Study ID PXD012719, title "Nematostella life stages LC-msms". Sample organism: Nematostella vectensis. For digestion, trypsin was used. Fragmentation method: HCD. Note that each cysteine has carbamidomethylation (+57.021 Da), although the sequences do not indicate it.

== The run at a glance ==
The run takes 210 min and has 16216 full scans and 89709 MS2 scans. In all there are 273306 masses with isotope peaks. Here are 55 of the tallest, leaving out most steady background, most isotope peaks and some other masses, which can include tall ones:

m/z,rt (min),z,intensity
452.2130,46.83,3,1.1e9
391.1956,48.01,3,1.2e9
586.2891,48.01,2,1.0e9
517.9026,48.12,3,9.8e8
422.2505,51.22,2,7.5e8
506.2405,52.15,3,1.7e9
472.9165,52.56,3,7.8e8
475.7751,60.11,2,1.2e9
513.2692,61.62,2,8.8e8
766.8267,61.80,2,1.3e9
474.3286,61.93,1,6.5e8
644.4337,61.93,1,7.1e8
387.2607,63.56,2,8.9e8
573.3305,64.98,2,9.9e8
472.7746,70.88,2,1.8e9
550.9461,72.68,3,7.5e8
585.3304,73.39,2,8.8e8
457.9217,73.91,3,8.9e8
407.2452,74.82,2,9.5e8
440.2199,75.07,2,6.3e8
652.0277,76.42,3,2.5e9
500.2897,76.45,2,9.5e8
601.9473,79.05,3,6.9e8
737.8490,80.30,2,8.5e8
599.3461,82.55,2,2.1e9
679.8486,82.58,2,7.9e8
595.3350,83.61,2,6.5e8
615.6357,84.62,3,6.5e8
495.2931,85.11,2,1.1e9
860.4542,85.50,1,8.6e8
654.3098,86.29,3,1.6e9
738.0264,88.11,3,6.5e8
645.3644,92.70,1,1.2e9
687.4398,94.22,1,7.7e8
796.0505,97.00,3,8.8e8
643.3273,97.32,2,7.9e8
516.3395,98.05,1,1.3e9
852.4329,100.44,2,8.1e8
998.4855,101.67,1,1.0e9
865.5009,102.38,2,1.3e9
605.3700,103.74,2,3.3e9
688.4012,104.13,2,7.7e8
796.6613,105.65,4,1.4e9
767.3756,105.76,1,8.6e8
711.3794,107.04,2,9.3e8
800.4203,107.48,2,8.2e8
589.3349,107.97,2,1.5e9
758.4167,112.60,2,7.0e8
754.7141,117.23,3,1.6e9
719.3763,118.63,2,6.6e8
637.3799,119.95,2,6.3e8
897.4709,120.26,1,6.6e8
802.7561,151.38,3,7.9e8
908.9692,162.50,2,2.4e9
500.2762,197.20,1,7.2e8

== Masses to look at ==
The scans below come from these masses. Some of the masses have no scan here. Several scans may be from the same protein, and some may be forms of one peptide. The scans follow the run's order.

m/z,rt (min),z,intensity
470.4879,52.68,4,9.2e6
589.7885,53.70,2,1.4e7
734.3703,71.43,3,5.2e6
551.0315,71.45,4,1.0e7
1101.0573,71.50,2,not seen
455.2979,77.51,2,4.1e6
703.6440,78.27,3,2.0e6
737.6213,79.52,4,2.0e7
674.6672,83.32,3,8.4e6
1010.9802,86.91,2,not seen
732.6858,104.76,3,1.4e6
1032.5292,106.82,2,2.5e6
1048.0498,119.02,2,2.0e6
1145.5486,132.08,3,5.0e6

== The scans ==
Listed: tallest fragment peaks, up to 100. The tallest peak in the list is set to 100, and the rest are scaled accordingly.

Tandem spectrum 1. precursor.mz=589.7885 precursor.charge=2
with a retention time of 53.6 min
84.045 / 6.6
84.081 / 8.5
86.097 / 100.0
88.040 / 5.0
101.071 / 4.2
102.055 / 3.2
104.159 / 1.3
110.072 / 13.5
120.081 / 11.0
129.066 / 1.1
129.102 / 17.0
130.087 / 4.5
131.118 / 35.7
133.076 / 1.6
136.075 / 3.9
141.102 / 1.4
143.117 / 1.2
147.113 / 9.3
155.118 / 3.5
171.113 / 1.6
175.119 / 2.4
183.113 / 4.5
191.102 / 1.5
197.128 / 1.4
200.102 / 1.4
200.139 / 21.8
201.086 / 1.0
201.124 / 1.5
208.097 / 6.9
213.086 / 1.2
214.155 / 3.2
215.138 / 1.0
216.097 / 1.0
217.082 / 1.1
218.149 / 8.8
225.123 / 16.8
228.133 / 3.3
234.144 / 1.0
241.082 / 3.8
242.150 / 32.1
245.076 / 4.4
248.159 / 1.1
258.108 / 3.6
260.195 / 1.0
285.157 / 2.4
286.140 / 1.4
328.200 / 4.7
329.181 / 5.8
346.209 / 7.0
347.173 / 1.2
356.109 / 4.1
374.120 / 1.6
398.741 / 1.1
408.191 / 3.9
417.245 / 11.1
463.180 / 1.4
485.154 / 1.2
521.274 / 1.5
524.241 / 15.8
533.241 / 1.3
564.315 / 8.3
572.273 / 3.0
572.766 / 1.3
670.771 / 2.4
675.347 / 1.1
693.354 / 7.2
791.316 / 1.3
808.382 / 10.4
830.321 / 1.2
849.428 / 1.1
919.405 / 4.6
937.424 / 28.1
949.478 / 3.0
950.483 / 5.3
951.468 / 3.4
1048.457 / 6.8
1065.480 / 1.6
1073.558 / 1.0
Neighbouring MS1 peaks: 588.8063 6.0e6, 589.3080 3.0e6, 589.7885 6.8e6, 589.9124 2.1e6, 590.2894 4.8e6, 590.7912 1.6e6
Rank 1: LQEDEFAQAK - 99%
Protein: isocitrate lyase (NEMVEDRAFT_v1g179675, A7RM89)
Peaks accounted for: 147.113 = y1, 218.149 = y2, 346.209 = y3, 417.245 = y4, 564.315 = y5, 693.354 = y6, 808.382 = y7, 937.424 = y8, 1065.480 = y9, 533.241 = y9^2, 242.150 = b2, 129.102 = y1-H2O, 130.087 = y1-NH3, 200.139 = y2-H2O, 201.124 = y2-NH3, 328.200 = y3-H2O, 329.181 = y3-NH3, 675.347 = y6-H2O, 919.405 = y8-H2O, 1048.457 = y9-NH3, 524.241 = y9-H2O^2, 225.123 = b2-NH3, 214.155 = a2, 200.102 = internal AQ, 217.082 = internal ED-CO, 245.076 = internal ED, 258.108 = internal QE, 347.173 = internal FAQ, 356.109 = internal EDE-H2O, 374.120 = internal EDE, 463.180 = internal DEFA, 84.045 = imm. E-H2O, 84.081 = imm. K-NH3, 86.097 = imm. L/I, 88.040 = imm. D, 101.071 = imm. Q, 102.055 = imm. E, 120.081 = imm. F

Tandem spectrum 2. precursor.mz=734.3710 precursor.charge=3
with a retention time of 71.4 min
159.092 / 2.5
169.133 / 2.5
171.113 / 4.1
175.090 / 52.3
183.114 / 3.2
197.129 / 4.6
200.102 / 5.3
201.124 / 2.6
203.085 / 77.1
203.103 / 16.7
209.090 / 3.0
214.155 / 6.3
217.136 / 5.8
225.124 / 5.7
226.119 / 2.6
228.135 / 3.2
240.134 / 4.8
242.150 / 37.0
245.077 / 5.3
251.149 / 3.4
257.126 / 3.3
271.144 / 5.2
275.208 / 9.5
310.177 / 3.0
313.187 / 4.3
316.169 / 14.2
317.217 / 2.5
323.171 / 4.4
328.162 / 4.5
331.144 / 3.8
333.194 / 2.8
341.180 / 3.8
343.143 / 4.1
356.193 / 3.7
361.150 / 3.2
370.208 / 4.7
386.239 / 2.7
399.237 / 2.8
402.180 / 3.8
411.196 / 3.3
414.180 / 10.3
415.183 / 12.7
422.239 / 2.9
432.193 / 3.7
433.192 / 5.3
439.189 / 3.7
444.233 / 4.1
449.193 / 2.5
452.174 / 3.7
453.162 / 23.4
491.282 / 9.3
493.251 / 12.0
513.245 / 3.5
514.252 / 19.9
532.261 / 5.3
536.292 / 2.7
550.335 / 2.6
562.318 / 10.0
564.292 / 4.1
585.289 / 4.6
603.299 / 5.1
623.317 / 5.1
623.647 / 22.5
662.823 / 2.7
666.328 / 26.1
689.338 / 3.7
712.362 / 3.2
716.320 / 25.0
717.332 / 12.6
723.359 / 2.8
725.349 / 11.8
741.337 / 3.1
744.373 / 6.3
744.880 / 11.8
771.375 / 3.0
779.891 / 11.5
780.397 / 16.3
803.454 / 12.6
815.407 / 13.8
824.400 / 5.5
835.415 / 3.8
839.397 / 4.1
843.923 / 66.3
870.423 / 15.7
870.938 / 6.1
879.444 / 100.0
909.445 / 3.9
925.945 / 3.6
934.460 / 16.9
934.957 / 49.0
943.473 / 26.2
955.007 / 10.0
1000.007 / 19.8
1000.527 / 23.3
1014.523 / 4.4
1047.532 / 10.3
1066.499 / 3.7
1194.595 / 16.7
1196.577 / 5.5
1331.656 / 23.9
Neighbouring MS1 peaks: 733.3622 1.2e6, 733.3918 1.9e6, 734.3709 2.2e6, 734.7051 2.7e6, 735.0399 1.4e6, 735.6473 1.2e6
Rank 1: AMIQAGAAGVHFEDQLASEKK - 99%
Protein: isocitrate lyase (NEMVEDRAFT_v1g179675, A7RM89)
Peaks accounted for: 275.208 = y2, 491.282 = y4, 562.318 = y5, 803.454 = y7, 1047.532 = y9, 1194.595 = y10, 1331.656 = y11, 666.328 = y11^2, 744.373 = y13^2, 779.891 = y14^2, 815.407 = y15^2, 843.923 = y16^2, 879.444 = y17^2, 943.473 = y18^2, 1000.007 = y19^2, 203.085 = b2, 316.169 = b3, 444.233 = b4, 771.375 = b9, 386.239 = y3-H2O, 835.415 = y16-NH3^2, 870.938 = y17-NH3^2, 934.460 = y18-H2O^2, 934.957 = y18-NH3^2, 175.090 = a2, 200.102 = internal QA, 214.155 = internal IQ-CO, 228.135 = internal AGV, 242.150 = internal IQ, 245.077 = internal ED, 257.126 = internal QAG, 313.187 = internal IQA, 328.162 = internal QAGA, 370.208 = internal IQAG, 513.245 = internal VHFE, 780.397 = y14^2 iso1

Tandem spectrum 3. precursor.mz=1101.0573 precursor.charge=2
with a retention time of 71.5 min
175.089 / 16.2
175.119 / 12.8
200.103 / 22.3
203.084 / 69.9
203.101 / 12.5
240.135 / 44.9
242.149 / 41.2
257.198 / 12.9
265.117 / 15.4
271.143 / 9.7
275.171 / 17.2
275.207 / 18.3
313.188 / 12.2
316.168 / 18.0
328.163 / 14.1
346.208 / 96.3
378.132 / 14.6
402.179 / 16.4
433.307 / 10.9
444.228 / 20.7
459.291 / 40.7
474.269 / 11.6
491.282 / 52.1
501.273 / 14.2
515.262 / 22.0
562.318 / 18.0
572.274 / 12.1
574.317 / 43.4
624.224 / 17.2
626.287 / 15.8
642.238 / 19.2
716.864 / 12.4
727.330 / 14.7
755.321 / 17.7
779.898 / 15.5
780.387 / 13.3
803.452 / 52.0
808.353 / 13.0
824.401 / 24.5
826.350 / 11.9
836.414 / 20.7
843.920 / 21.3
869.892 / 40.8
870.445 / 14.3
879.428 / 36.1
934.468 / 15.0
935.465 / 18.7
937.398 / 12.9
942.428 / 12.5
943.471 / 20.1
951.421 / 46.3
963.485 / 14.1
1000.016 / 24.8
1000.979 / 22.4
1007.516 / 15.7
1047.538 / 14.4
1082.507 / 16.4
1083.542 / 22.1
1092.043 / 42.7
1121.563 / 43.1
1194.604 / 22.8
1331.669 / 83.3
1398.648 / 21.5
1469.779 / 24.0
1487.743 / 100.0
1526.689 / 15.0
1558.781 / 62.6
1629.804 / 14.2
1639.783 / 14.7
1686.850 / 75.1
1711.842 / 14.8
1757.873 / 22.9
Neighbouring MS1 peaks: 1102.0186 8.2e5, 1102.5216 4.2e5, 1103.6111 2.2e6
The same neutral mass as scan 2, at another charge and at about the same time. The peaks in common include scan 2's y9, y10, y11, y14^2, y16^2, y17^2, y18^2 and y19^2.
Rank 1: AMIQAGAAGVHFEDQLASEKK - 99%
Protein: isocitrate lyase (NEMVEDRAFT_v1g179675, A7RM89)
Peaks accounted for: 275.207 = y2, 491.282 = y4, 562.318 = y5, 803.452 = y7, 1047.538 = y9, 1194.604 = y10, 1331.669 = y11, 1487.743 = y13, 1558.781 = y14, 779.898 = y14^2, 1629.804 = y15, 1686.850 = y16, 843.920 = y16^2, 1757.873 = y17, 879.428 = y17^2, 943.471 = y18^2, 1000.016 = y19^2, 203.084 = b2, 316.168 = b3, 444.228 = b4, 515.262 = b5, 870.445 = b10, 1007.516 = b11, 1398.648 = b14, 1526.689 = b15, 1639.783 = b16, 257.198 = y2-H2O, 934.468 = y18-H2O^2, 626.287 = b7-NH3, 175.089 = a2, 1092.043 = precursor-H2O^2, 200.103 = internal QA, 242.149 = internal IQ, 313.188 = internal IQA, 328.163 = internal QAGA

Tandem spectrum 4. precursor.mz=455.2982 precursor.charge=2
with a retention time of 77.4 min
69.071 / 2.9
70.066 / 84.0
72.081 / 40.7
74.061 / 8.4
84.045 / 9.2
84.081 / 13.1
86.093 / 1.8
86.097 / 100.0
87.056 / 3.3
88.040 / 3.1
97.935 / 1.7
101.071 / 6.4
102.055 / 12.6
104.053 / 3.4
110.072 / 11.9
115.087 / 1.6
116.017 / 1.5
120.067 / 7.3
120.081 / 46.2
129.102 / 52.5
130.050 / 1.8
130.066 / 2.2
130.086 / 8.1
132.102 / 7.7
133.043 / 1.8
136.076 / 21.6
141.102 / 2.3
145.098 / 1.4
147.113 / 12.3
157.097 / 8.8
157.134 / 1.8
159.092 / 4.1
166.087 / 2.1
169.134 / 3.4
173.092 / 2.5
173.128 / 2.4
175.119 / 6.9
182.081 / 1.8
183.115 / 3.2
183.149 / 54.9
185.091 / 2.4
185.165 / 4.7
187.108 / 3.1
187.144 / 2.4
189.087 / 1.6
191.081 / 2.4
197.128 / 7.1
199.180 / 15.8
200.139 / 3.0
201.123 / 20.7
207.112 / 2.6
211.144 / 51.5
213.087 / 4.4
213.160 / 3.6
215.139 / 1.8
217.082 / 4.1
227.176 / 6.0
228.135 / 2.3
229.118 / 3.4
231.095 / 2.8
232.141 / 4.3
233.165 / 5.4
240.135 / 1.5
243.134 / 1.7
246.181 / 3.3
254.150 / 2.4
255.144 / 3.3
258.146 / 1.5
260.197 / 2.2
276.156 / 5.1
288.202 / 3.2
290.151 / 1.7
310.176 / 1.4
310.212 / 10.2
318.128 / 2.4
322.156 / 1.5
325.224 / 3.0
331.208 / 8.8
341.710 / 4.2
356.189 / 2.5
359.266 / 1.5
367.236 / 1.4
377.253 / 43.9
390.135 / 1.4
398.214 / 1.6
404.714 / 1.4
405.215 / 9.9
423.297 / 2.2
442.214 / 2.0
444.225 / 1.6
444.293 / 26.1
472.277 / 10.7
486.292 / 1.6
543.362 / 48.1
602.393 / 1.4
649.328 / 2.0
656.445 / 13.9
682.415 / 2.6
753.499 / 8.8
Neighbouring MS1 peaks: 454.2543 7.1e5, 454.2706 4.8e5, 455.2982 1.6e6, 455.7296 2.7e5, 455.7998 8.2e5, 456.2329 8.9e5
Rank 1: GVPLVIVGR - 99%
Protein: isocitrate lyase (NEMVEDRAFT_v1g179675, A7RM89)
Peaks accounted for: 175.119 = y1, 232.141 = y2, 331.208 = y3, 444.293 = y4, 543.362 = y5, 656.445 = y6, 753.499 = y7, 377.253 = y7^2, 157.097 = b2, 254.150 = b3, 367.236 = b4, 129.102 = a2, 169.134 = internal VP-CO, 183.149 = internal PL-CO, 185.165 = internal LV-CO, 197.128 = internal VP, 211.144 = internal PL, 213.160 = internal LV, 310.212 = internal VPL, 423.297 = internal PLVI, 70.066 = imm. P, 72.081 = imm. V, 86.097 = imm. L/I

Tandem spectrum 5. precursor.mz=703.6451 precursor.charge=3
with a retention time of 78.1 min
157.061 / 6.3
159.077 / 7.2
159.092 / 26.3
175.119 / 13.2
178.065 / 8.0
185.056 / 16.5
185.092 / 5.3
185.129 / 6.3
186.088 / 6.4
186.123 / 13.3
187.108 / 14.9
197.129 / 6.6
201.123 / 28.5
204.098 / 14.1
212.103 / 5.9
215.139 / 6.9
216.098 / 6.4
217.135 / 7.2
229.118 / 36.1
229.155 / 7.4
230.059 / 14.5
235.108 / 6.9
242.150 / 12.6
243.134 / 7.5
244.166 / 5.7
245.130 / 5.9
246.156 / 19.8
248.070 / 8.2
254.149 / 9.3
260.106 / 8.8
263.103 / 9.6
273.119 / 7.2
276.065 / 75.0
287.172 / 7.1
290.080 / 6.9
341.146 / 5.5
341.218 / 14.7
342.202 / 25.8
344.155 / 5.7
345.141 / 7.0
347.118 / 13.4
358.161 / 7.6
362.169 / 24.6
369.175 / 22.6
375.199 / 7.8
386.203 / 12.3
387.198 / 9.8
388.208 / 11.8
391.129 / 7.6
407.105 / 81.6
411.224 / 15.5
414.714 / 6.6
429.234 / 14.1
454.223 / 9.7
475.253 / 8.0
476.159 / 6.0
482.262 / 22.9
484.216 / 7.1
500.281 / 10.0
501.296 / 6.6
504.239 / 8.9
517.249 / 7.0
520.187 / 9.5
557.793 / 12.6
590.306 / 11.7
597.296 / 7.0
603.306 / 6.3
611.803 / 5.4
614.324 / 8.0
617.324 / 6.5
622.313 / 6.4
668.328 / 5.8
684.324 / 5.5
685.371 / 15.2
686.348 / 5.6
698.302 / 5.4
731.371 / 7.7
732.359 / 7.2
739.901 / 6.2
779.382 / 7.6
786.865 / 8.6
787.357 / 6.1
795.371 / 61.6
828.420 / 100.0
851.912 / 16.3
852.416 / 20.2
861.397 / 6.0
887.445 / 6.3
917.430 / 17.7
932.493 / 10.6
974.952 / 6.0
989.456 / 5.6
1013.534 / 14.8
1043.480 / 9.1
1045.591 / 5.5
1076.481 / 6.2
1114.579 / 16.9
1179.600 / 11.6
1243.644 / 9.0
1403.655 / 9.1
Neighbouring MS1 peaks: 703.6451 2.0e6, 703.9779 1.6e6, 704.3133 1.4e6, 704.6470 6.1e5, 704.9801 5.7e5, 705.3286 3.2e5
Rank 1: CDMLWCETGKPNIEEAR - 99%
Protein: isocitrate lyase (NEMVEDRAFT_v1g179675, A7RM89)
Peaks accounted for: 175.119 = y1, 246.156 = y2, 375.199 = y3, 504.239 = y4, 617.324 = y5, 731.371 = y6, 828.420 = y7, 414.714 = y7^2, 1013.534 = y9, 1114.579 = y10, 557.793 = y10^2, 622.313 = y11^2, 1403.655 = y12, 795.371 = y13^2, 851.912 = y14^2, 917.430 = y15^2, 974.952 = y16^2, 276.065 = b2, 407.105 = b3, 520.187 = b4, 786.865 = y13-NH3^2, 248.070 = a2, 159.077 = internal TG, 186.123 = internal GK, 212.103 = internal PN, 215.139 = internal IE-CO, 217.135 = internal ML-CO, 243.134 = internal IE, 245.130 = internal ML, 287.172 = internal TGK, 290.080 = internal CE, 347.118 = internal WC, 391.129 = internal CET, 476.159 = internal WCE, 159.092 = imm. W, 852.416 = y14^2 iso1

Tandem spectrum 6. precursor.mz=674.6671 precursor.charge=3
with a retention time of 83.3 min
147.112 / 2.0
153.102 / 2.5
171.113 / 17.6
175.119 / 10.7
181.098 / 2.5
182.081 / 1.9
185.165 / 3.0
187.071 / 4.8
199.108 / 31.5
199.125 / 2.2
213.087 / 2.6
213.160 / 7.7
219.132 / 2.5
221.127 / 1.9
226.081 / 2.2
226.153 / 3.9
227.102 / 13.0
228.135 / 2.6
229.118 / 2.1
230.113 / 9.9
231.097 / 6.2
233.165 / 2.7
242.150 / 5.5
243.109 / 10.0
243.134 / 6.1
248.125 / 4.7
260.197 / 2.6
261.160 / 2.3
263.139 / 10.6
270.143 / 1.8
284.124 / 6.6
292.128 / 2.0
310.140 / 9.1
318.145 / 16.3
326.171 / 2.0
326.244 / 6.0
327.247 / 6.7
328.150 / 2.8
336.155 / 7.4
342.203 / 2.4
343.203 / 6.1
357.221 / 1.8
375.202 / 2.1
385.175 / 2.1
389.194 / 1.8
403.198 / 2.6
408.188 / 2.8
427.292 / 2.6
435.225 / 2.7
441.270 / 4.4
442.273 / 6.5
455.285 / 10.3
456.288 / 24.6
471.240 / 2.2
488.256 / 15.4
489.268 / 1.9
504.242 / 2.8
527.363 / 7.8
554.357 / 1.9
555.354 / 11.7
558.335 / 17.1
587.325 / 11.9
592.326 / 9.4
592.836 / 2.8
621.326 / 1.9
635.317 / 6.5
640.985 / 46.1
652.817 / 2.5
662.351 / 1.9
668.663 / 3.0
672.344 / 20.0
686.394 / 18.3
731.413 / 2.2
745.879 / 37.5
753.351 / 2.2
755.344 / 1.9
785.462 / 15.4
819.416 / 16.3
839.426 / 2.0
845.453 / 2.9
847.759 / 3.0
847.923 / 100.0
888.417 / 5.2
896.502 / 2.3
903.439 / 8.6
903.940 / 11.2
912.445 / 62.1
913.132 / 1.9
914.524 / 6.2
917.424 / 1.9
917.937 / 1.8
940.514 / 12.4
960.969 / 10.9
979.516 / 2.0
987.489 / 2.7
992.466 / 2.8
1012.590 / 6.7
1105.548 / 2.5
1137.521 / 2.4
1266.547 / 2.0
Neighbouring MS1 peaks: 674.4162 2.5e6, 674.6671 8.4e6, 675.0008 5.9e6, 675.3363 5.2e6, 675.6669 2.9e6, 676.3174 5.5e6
Rank 1: TPEGFFCSRPGLDQAIAR - 99%
Protein: isocitrate lyase (NEMVEDRAFT_v1g179675, A7RM89)
Peaks accounted for: 175.119 = y1, 558.335 = y5, 940.514 = y9, 592.326 = y11^2, 672.344 = y12^2, 745.879 = y13^2, 819.416 = y14^2, 847.923 = y15^2, 912.445 = y16^2, 960.969 = y17^2, 640.985 = y17^3, 199.108 = b2, 328.150 = b3, 385.175 = b4, 903.439 = y16-H2O^2, 903.940 = y16-NH3^2, 181.098 = b2-H2O, 310.140 = b3-H2O, 171.113 = a2, 668.663 = precursor-H2O^3, 187.071 = internal EG, 227.102 = internal PE, 229.118 = internal LD, 284.124 = internal PEG

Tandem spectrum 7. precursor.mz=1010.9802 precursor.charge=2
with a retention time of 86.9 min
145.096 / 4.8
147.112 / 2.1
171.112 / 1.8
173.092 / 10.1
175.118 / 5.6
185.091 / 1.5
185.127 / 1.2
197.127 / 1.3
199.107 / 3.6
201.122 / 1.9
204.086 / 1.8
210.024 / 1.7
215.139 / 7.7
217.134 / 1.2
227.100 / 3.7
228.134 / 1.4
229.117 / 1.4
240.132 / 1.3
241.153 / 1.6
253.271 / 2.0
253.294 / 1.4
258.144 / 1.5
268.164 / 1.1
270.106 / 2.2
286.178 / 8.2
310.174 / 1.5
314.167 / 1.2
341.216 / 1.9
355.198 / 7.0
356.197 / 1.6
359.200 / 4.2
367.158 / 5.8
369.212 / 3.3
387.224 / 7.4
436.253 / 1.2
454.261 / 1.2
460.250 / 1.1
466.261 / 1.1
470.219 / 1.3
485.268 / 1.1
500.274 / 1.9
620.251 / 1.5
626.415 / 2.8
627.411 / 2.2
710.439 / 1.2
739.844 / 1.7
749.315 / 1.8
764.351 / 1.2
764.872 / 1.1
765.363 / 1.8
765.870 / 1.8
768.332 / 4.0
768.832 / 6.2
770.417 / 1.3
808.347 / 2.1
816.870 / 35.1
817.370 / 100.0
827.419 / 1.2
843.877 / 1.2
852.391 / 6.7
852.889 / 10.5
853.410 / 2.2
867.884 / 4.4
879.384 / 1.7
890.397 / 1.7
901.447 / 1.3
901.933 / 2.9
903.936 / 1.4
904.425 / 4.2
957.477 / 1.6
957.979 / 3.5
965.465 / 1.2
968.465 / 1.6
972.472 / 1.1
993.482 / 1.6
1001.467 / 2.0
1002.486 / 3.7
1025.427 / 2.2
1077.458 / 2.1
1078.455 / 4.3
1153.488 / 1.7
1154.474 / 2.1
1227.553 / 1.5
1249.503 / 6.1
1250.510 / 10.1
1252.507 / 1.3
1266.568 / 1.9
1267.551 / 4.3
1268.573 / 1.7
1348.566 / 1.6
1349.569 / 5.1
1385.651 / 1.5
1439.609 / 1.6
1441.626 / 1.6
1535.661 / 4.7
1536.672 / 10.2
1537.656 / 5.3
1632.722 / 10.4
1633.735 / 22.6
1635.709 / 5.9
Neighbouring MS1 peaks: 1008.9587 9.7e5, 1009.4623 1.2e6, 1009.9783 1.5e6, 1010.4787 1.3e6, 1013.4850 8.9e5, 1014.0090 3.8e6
Rank 1: TALTPPGDIQFEECTPSR at M+2 - 95%
Protein: Uncharacterized protein (NEMVEDRAFT_v1g241700, A7RZ48)
Peaks accounted for: 175.118 = y1, 359.200 = y3, 460.250 = y4, 749.315 = y6, 1025.427 = y8, 1153.488 = y9, 1266.568 = y10, 1535.661 = y13, 768.332 = y13^2, 1632.722 = y14, 816.870 = y14^2, 173.092 = b2, 286.178 = b3, 387.224 = b4, 808.347 = y14-NH3^2, 268.164 = b3-H2O, 369.212 = b4-H2O, 466.261 = b5-H2O, 145.096 = a2, 1001.467 = precursor-NH3^2, 270.106 = internal PGD, 367.158 = internal PPGD, 768.832 = y13^2 iso1, 817.370 = y14^2 iso1, 1536.672 = y13 iso1, 1633.735 = y14 iso1

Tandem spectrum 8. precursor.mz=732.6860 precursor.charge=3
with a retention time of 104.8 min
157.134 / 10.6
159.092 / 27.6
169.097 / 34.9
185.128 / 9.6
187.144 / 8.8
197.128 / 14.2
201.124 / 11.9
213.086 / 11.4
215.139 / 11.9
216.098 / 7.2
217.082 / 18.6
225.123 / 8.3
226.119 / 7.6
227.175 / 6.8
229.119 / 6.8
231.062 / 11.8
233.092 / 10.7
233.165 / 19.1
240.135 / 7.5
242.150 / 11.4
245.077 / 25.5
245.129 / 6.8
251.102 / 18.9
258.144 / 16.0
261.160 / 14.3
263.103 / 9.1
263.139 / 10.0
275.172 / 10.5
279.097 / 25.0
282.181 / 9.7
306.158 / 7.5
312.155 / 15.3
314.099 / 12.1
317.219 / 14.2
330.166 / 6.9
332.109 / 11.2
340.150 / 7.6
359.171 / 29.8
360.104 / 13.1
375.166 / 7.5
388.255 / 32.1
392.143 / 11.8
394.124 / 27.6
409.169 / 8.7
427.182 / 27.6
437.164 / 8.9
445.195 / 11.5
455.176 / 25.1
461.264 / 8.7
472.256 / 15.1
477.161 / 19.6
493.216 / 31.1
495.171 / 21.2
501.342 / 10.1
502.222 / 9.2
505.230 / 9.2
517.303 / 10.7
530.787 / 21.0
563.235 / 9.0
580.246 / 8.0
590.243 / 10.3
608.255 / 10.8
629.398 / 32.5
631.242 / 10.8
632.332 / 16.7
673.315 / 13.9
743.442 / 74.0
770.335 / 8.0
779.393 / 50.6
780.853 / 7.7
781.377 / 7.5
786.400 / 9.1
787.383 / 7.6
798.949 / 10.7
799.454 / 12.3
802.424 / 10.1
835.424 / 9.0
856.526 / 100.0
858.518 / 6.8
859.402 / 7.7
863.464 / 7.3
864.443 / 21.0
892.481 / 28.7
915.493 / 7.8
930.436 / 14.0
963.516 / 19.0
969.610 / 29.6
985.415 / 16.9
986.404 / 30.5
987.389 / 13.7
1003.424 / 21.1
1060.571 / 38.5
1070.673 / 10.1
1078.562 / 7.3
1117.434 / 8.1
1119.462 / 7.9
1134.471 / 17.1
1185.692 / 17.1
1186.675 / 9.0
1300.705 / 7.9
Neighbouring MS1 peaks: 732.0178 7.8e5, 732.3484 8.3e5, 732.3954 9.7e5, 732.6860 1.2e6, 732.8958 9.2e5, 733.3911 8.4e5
Rank 1: QMLHYNTDMPAIFDEIQK at M+2 - 98%
Protein: Uncharacterized protein (NEMVEDRAFT_v1g241700, A7RZ48)
Peaks accounted for: 275.172 = y2, 388.255 = y3, 517.303 = y4, 632.332 = y5, 779.393 = y6, 892.481 = y7, 963.516 = y8, 1060.571 = y9, 530.787 = y9^2, 673.315 = b5, 1003.424 = b8, 502.222 = b8^2, 1134.471 = b9, 258.144 = y2-NH3, 493.216 = b4-NH3, 770.335 = b6-NH3, 985.415 = b8-H2O, 986.404 = b8-NH3, 1117.434 = b9-NH3, 282.181 = internal PAI, 392.143 = internal FDE, 505.230 = internal IFDE

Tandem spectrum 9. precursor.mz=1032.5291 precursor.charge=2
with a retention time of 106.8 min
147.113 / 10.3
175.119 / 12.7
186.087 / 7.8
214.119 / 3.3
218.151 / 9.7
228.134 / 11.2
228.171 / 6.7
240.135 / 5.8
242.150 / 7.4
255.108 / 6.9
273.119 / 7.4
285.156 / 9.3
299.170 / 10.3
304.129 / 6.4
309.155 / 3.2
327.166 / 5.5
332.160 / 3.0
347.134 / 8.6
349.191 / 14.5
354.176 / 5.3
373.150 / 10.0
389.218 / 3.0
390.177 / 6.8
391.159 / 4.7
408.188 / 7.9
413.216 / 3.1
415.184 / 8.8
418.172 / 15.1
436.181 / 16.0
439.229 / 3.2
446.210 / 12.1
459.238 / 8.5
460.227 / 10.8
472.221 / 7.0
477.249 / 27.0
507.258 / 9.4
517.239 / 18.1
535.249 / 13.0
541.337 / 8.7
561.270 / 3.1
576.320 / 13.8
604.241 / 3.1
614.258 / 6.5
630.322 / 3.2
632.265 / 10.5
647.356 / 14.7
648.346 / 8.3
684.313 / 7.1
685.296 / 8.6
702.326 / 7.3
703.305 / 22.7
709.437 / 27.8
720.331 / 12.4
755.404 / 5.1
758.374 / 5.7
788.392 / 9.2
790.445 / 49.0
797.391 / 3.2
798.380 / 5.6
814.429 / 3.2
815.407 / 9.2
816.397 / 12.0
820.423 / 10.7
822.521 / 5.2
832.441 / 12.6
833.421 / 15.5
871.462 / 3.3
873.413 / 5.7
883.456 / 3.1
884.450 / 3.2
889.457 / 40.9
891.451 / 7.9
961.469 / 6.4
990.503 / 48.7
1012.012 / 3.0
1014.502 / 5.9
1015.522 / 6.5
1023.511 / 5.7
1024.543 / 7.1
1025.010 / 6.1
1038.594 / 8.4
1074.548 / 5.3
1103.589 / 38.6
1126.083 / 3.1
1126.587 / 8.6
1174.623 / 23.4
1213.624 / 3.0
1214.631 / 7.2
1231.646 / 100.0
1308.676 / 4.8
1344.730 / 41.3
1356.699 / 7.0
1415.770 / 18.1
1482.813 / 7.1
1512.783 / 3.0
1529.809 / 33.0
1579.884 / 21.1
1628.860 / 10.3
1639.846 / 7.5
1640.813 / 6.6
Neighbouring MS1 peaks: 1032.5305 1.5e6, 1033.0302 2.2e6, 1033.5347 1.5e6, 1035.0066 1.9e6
Rank 1: GGASYVNALGALTGGQAVQMAK - 99%
Protein: isocitrate lyase (NEMVEDRAFT_v1g179675, A7RM89)
Peaks accounted for: 147.113 = y1, 218.151 = y2, 349.191 = y3, 477.249 = y4, 576.320 = y5, 647.356 = y6, 832.441 = y8, 889.457 = y9, 990.503 = y10, 1103.589 = y11, 1174.623 = y12, 1231.646 = y13, 1344.730 = y14, 1415.770 = y15, 1529.809 = y16, 186.087 = b3, 273.119 = b4, 436.181 = b5, 535.249 = b6, 720.331 = b8, 833.421 = b9, 961.469 = b11, 1074.548 = b12, 332.160 = y3-NH3, 459.238 = y4-H2O, 460.227 = y4-NH3, 630.322 = y6-NH3, 1512.783 = y16-NH3, 255.108 = b4-H2O, 418.172 = b5-H2O, 517.239 = b6-H2O, 632.265 = b7-NH3, 702.326 = b8-H2O, 703.305 = b8-NH3, 815.407 = b9-H2O, 873.413 = b10-NH3, 408.188 = a5, 507.258 = a6, 214.119 = internal VN, 228.134 = internal VQ, 242.150 = internal ALG, 285.156 = internal VNA, 299.170 = internal NAL

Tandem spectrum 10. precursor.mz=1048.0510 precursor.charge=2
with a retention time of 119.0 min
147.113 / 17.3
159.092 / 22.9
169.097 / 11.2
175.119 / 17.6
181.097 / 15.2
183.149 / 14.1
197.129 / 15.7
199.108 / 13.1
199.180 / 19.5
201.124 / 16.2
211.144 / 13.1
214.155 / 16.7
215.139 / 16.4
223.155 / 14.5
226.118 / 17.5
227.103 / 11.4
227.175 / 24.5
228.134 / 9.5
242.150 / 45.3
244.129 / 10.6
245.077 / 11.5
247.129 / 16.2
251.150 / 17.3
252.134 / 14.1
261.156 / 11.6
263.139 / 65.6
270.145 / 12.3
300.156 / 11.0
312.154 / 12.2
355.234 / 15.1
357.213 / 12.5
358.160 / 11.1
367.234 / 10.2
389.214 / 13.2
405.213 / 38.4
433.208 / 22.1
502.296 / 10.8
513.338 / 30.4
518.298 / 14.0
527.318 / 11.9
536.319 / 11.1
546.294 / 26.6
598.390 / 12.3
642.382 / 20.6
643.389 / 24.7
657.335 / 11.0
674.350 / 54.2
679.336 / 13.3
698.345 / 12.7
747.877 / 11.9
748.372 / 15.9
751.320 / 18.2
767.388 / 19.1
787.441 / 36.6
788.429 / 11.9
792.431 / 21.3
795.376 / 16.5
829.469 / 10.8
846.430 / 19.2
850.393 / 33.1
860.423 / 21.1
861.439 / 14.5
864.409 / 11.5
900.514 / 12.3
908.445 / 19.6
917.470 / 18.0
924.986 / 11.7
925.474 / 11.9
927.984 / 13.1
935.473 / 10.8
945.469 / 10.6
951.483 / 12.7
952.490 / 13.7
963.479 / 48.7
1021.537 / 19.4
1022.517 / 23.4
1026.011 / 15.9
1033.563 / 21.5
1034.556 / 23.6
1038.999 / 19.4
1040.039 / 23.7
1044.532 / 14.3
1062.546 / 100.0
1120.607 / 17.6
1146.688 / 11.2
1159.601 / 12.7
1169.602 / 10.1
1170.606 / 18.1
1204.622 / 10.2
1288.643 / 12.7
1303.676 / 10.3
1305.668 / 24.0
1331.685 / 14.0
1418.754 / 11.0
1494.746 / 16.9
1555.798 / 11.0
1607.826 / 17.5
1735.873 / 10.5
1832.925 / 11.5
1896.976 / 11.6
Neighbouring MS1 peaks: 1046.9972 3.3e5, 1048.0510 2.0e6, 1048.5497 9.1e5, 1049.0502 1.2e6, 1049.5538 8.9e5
Rank 1: VLKGESEGYVPTAYLQILD - 99%
Protein: Uncharacterized protein (NEMVEDRAFT_v1g241700, A7RZ48)
Peaks accounted for: 247.129 = y2, 1033.563 = y9, 527.318 = b5, 963.479 = b9, 1062.546 = b10, 1159.601 = b11, 1331.685 = b13, 1494.746 = b14, 747.877 = b14^2, 1607.826 = b15, 1735.873 = b16, 924.986 = b17^2, 945.469 = b9-H2O, 1044.532 = b10-H2O, 657.335 = b13-H2O^2, 1034.556 = a10, 748.372 = b14^2 iso1

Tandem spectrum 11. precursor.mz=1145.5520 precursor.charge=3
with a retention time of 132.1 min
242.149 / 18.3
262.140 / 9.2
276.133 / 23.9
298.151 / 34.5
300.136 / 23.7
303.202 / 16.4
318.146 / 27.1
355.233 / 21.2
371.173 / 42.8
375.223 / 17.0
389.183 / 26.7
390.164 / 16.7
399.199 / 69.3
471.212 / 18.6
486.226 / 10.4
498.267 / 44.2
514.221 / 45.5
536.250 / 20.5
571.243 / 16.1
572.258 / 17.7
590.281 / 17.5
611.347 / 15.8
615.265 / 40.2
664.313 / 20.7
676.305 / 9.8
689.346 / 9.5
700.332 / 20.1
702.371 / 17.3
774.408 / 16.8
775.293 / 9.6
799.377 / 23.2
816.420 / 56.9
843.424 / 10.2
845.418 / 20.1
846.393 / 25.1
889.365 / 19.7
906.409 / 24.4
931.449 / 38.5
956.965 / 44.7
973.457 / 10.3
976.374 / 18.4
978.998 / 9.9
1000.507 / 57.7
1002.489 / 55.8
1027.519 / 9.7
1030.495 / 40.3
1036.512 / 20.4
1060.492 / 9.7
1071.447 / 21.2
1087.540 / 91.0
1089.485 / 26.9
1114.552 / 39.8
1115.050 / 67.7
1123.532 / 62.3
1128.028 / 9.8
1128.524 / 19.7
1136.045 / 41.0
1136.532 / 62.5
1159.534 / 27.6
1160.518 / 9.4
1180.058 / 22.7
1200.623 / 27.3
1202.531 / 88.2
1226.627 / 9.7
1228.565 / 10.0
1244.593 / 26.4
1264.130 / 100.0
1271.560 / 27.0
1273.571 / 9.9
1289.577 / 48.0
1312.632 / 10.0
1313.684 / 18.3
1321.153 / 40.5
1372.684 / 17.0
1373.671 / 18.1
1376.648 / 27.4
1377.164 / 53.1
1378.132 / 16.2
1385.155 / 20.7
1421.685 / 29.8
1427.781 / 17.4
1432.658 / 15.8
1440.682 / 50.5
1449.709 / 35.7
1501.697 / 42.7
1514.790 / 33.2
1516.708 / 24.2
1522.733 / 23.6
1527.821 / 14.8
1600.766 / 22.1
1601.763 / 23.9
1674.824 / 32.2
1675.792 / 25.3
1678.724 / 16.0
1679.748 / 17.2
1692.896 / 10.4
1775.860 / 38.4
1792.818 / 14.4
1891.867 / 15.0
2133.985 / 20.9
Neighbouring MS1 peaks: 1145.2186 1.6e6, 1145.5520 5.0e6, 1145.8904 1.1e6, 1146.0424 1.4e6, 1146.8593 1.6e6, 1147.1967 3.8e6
Rank 1: MVSAFQQNPAMGVDIDKVEQELADNAQQLDK at M+2 - 99%
Protein: Uncharacterized protein (NEMVEDRAFT_v1g241700, A7RZ48)
Peaks accounted for: 262.140 = y2, 375.223 = y3, 702.371 = y6, 816.420 = y7, 931.449 = y8, 1002.489 = y9, 1244.593 = y11, 1372.684 = y12, 1501.697 = y13, 1600.766 = y14, 978.998 = y17^2, 1036.512 = y18^2, 1114.552 = y20^2, 1180.058 = y21^2, 1264.130 = y23^2, 1321.153 = y24^2, 1385.155 = y25^2, 1522.733 = y27^2, 1601.763 = y29^2, 318.146 = b3, 389.183 = b4, 536.250 = b5, 664.313 = b6, 906.409 = b8, 1159.534 = b21^2, 1027.519 = y18-H2O^2, 1312.632 = y24-NH3^2, 1376.648 = y25-NH3^2, 1440.682 = y26-NH3^2, 300.136 = b3-H2O, 371.173 = b4-H2O, 1115.050 = y20^2 iso1

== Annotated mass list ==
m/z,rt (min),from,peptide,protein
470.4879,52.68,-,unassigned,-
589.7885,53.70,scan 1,LQEDEFAQAK,isocitrate lyase (A7RM89)
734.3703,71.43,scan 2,AMIQAGAAGVHFEDQLASEKK,isocitrate lyase (A7RM89)
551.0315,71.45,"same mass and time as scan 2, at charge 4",AMIQAGAAGVHFEDQLASEKK,isocitrate lyase (A7RM89)
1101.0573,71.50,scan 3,AMIQAGAAGVHFEDQLASEKK,isocitrate lyase (A7RM89)
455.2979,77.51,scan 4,GVPLVIVGR,isocitrate lyase (A7RM89)
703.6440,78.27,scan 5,CDMLWCETGKPNIEEAR,isocitrate lyase (A7RM89)
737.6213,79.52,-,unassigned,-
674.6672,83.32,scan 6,TPEGFFCSRPGLDQAIAR,isocitrate lyase (A7RM89)
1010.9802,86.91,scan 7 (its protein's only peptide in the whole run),TALTPPGDIQFEECTPSR at M+2,Uncharacterized protein (A7RZ48) (rests on one peptide)
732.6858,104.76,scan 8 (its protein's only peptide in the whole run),QMLHYNTDMPAIFDEIQK at M+2,Uncharacterized protein (A7RZ48) (rests on one peptide)
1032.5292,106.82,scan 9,GGASYVNALGALTGGQAVQMAK,isocitrate lyase (A7RM89)
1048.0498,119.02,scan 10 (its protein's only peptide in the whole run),VLKGESEGYVPTAYLQILD,Uncharacterized protein (A7RZ48) (rests on one peptide)
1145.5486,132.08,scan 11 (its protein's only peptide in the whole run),MVSAFQQNPAMGVDIDKVEQELADNAQQLDK at M+2,Uncharacterized protein (A7RZ48) (rests on one peptide)

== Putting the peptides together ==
- Scans 1, 2, 3, 4, 5, 6 and 9: 6 peptides of isocitrate lyase (NEMVEDRAFT_v1g179675, A7RM89). These scans cover residues 51-72, 159-179, 209-217, 243-260, 268-284 and 365-374 of its 428 residues.
- Scans 7, 8, 10 and 11: 4 peptides of Uncharacterized protein (NEMVEDRAFT_v1g241700, A7RZ48). These scans cover residues 199-216, 272-289, 356-386 and 496-514 of its 514 residues.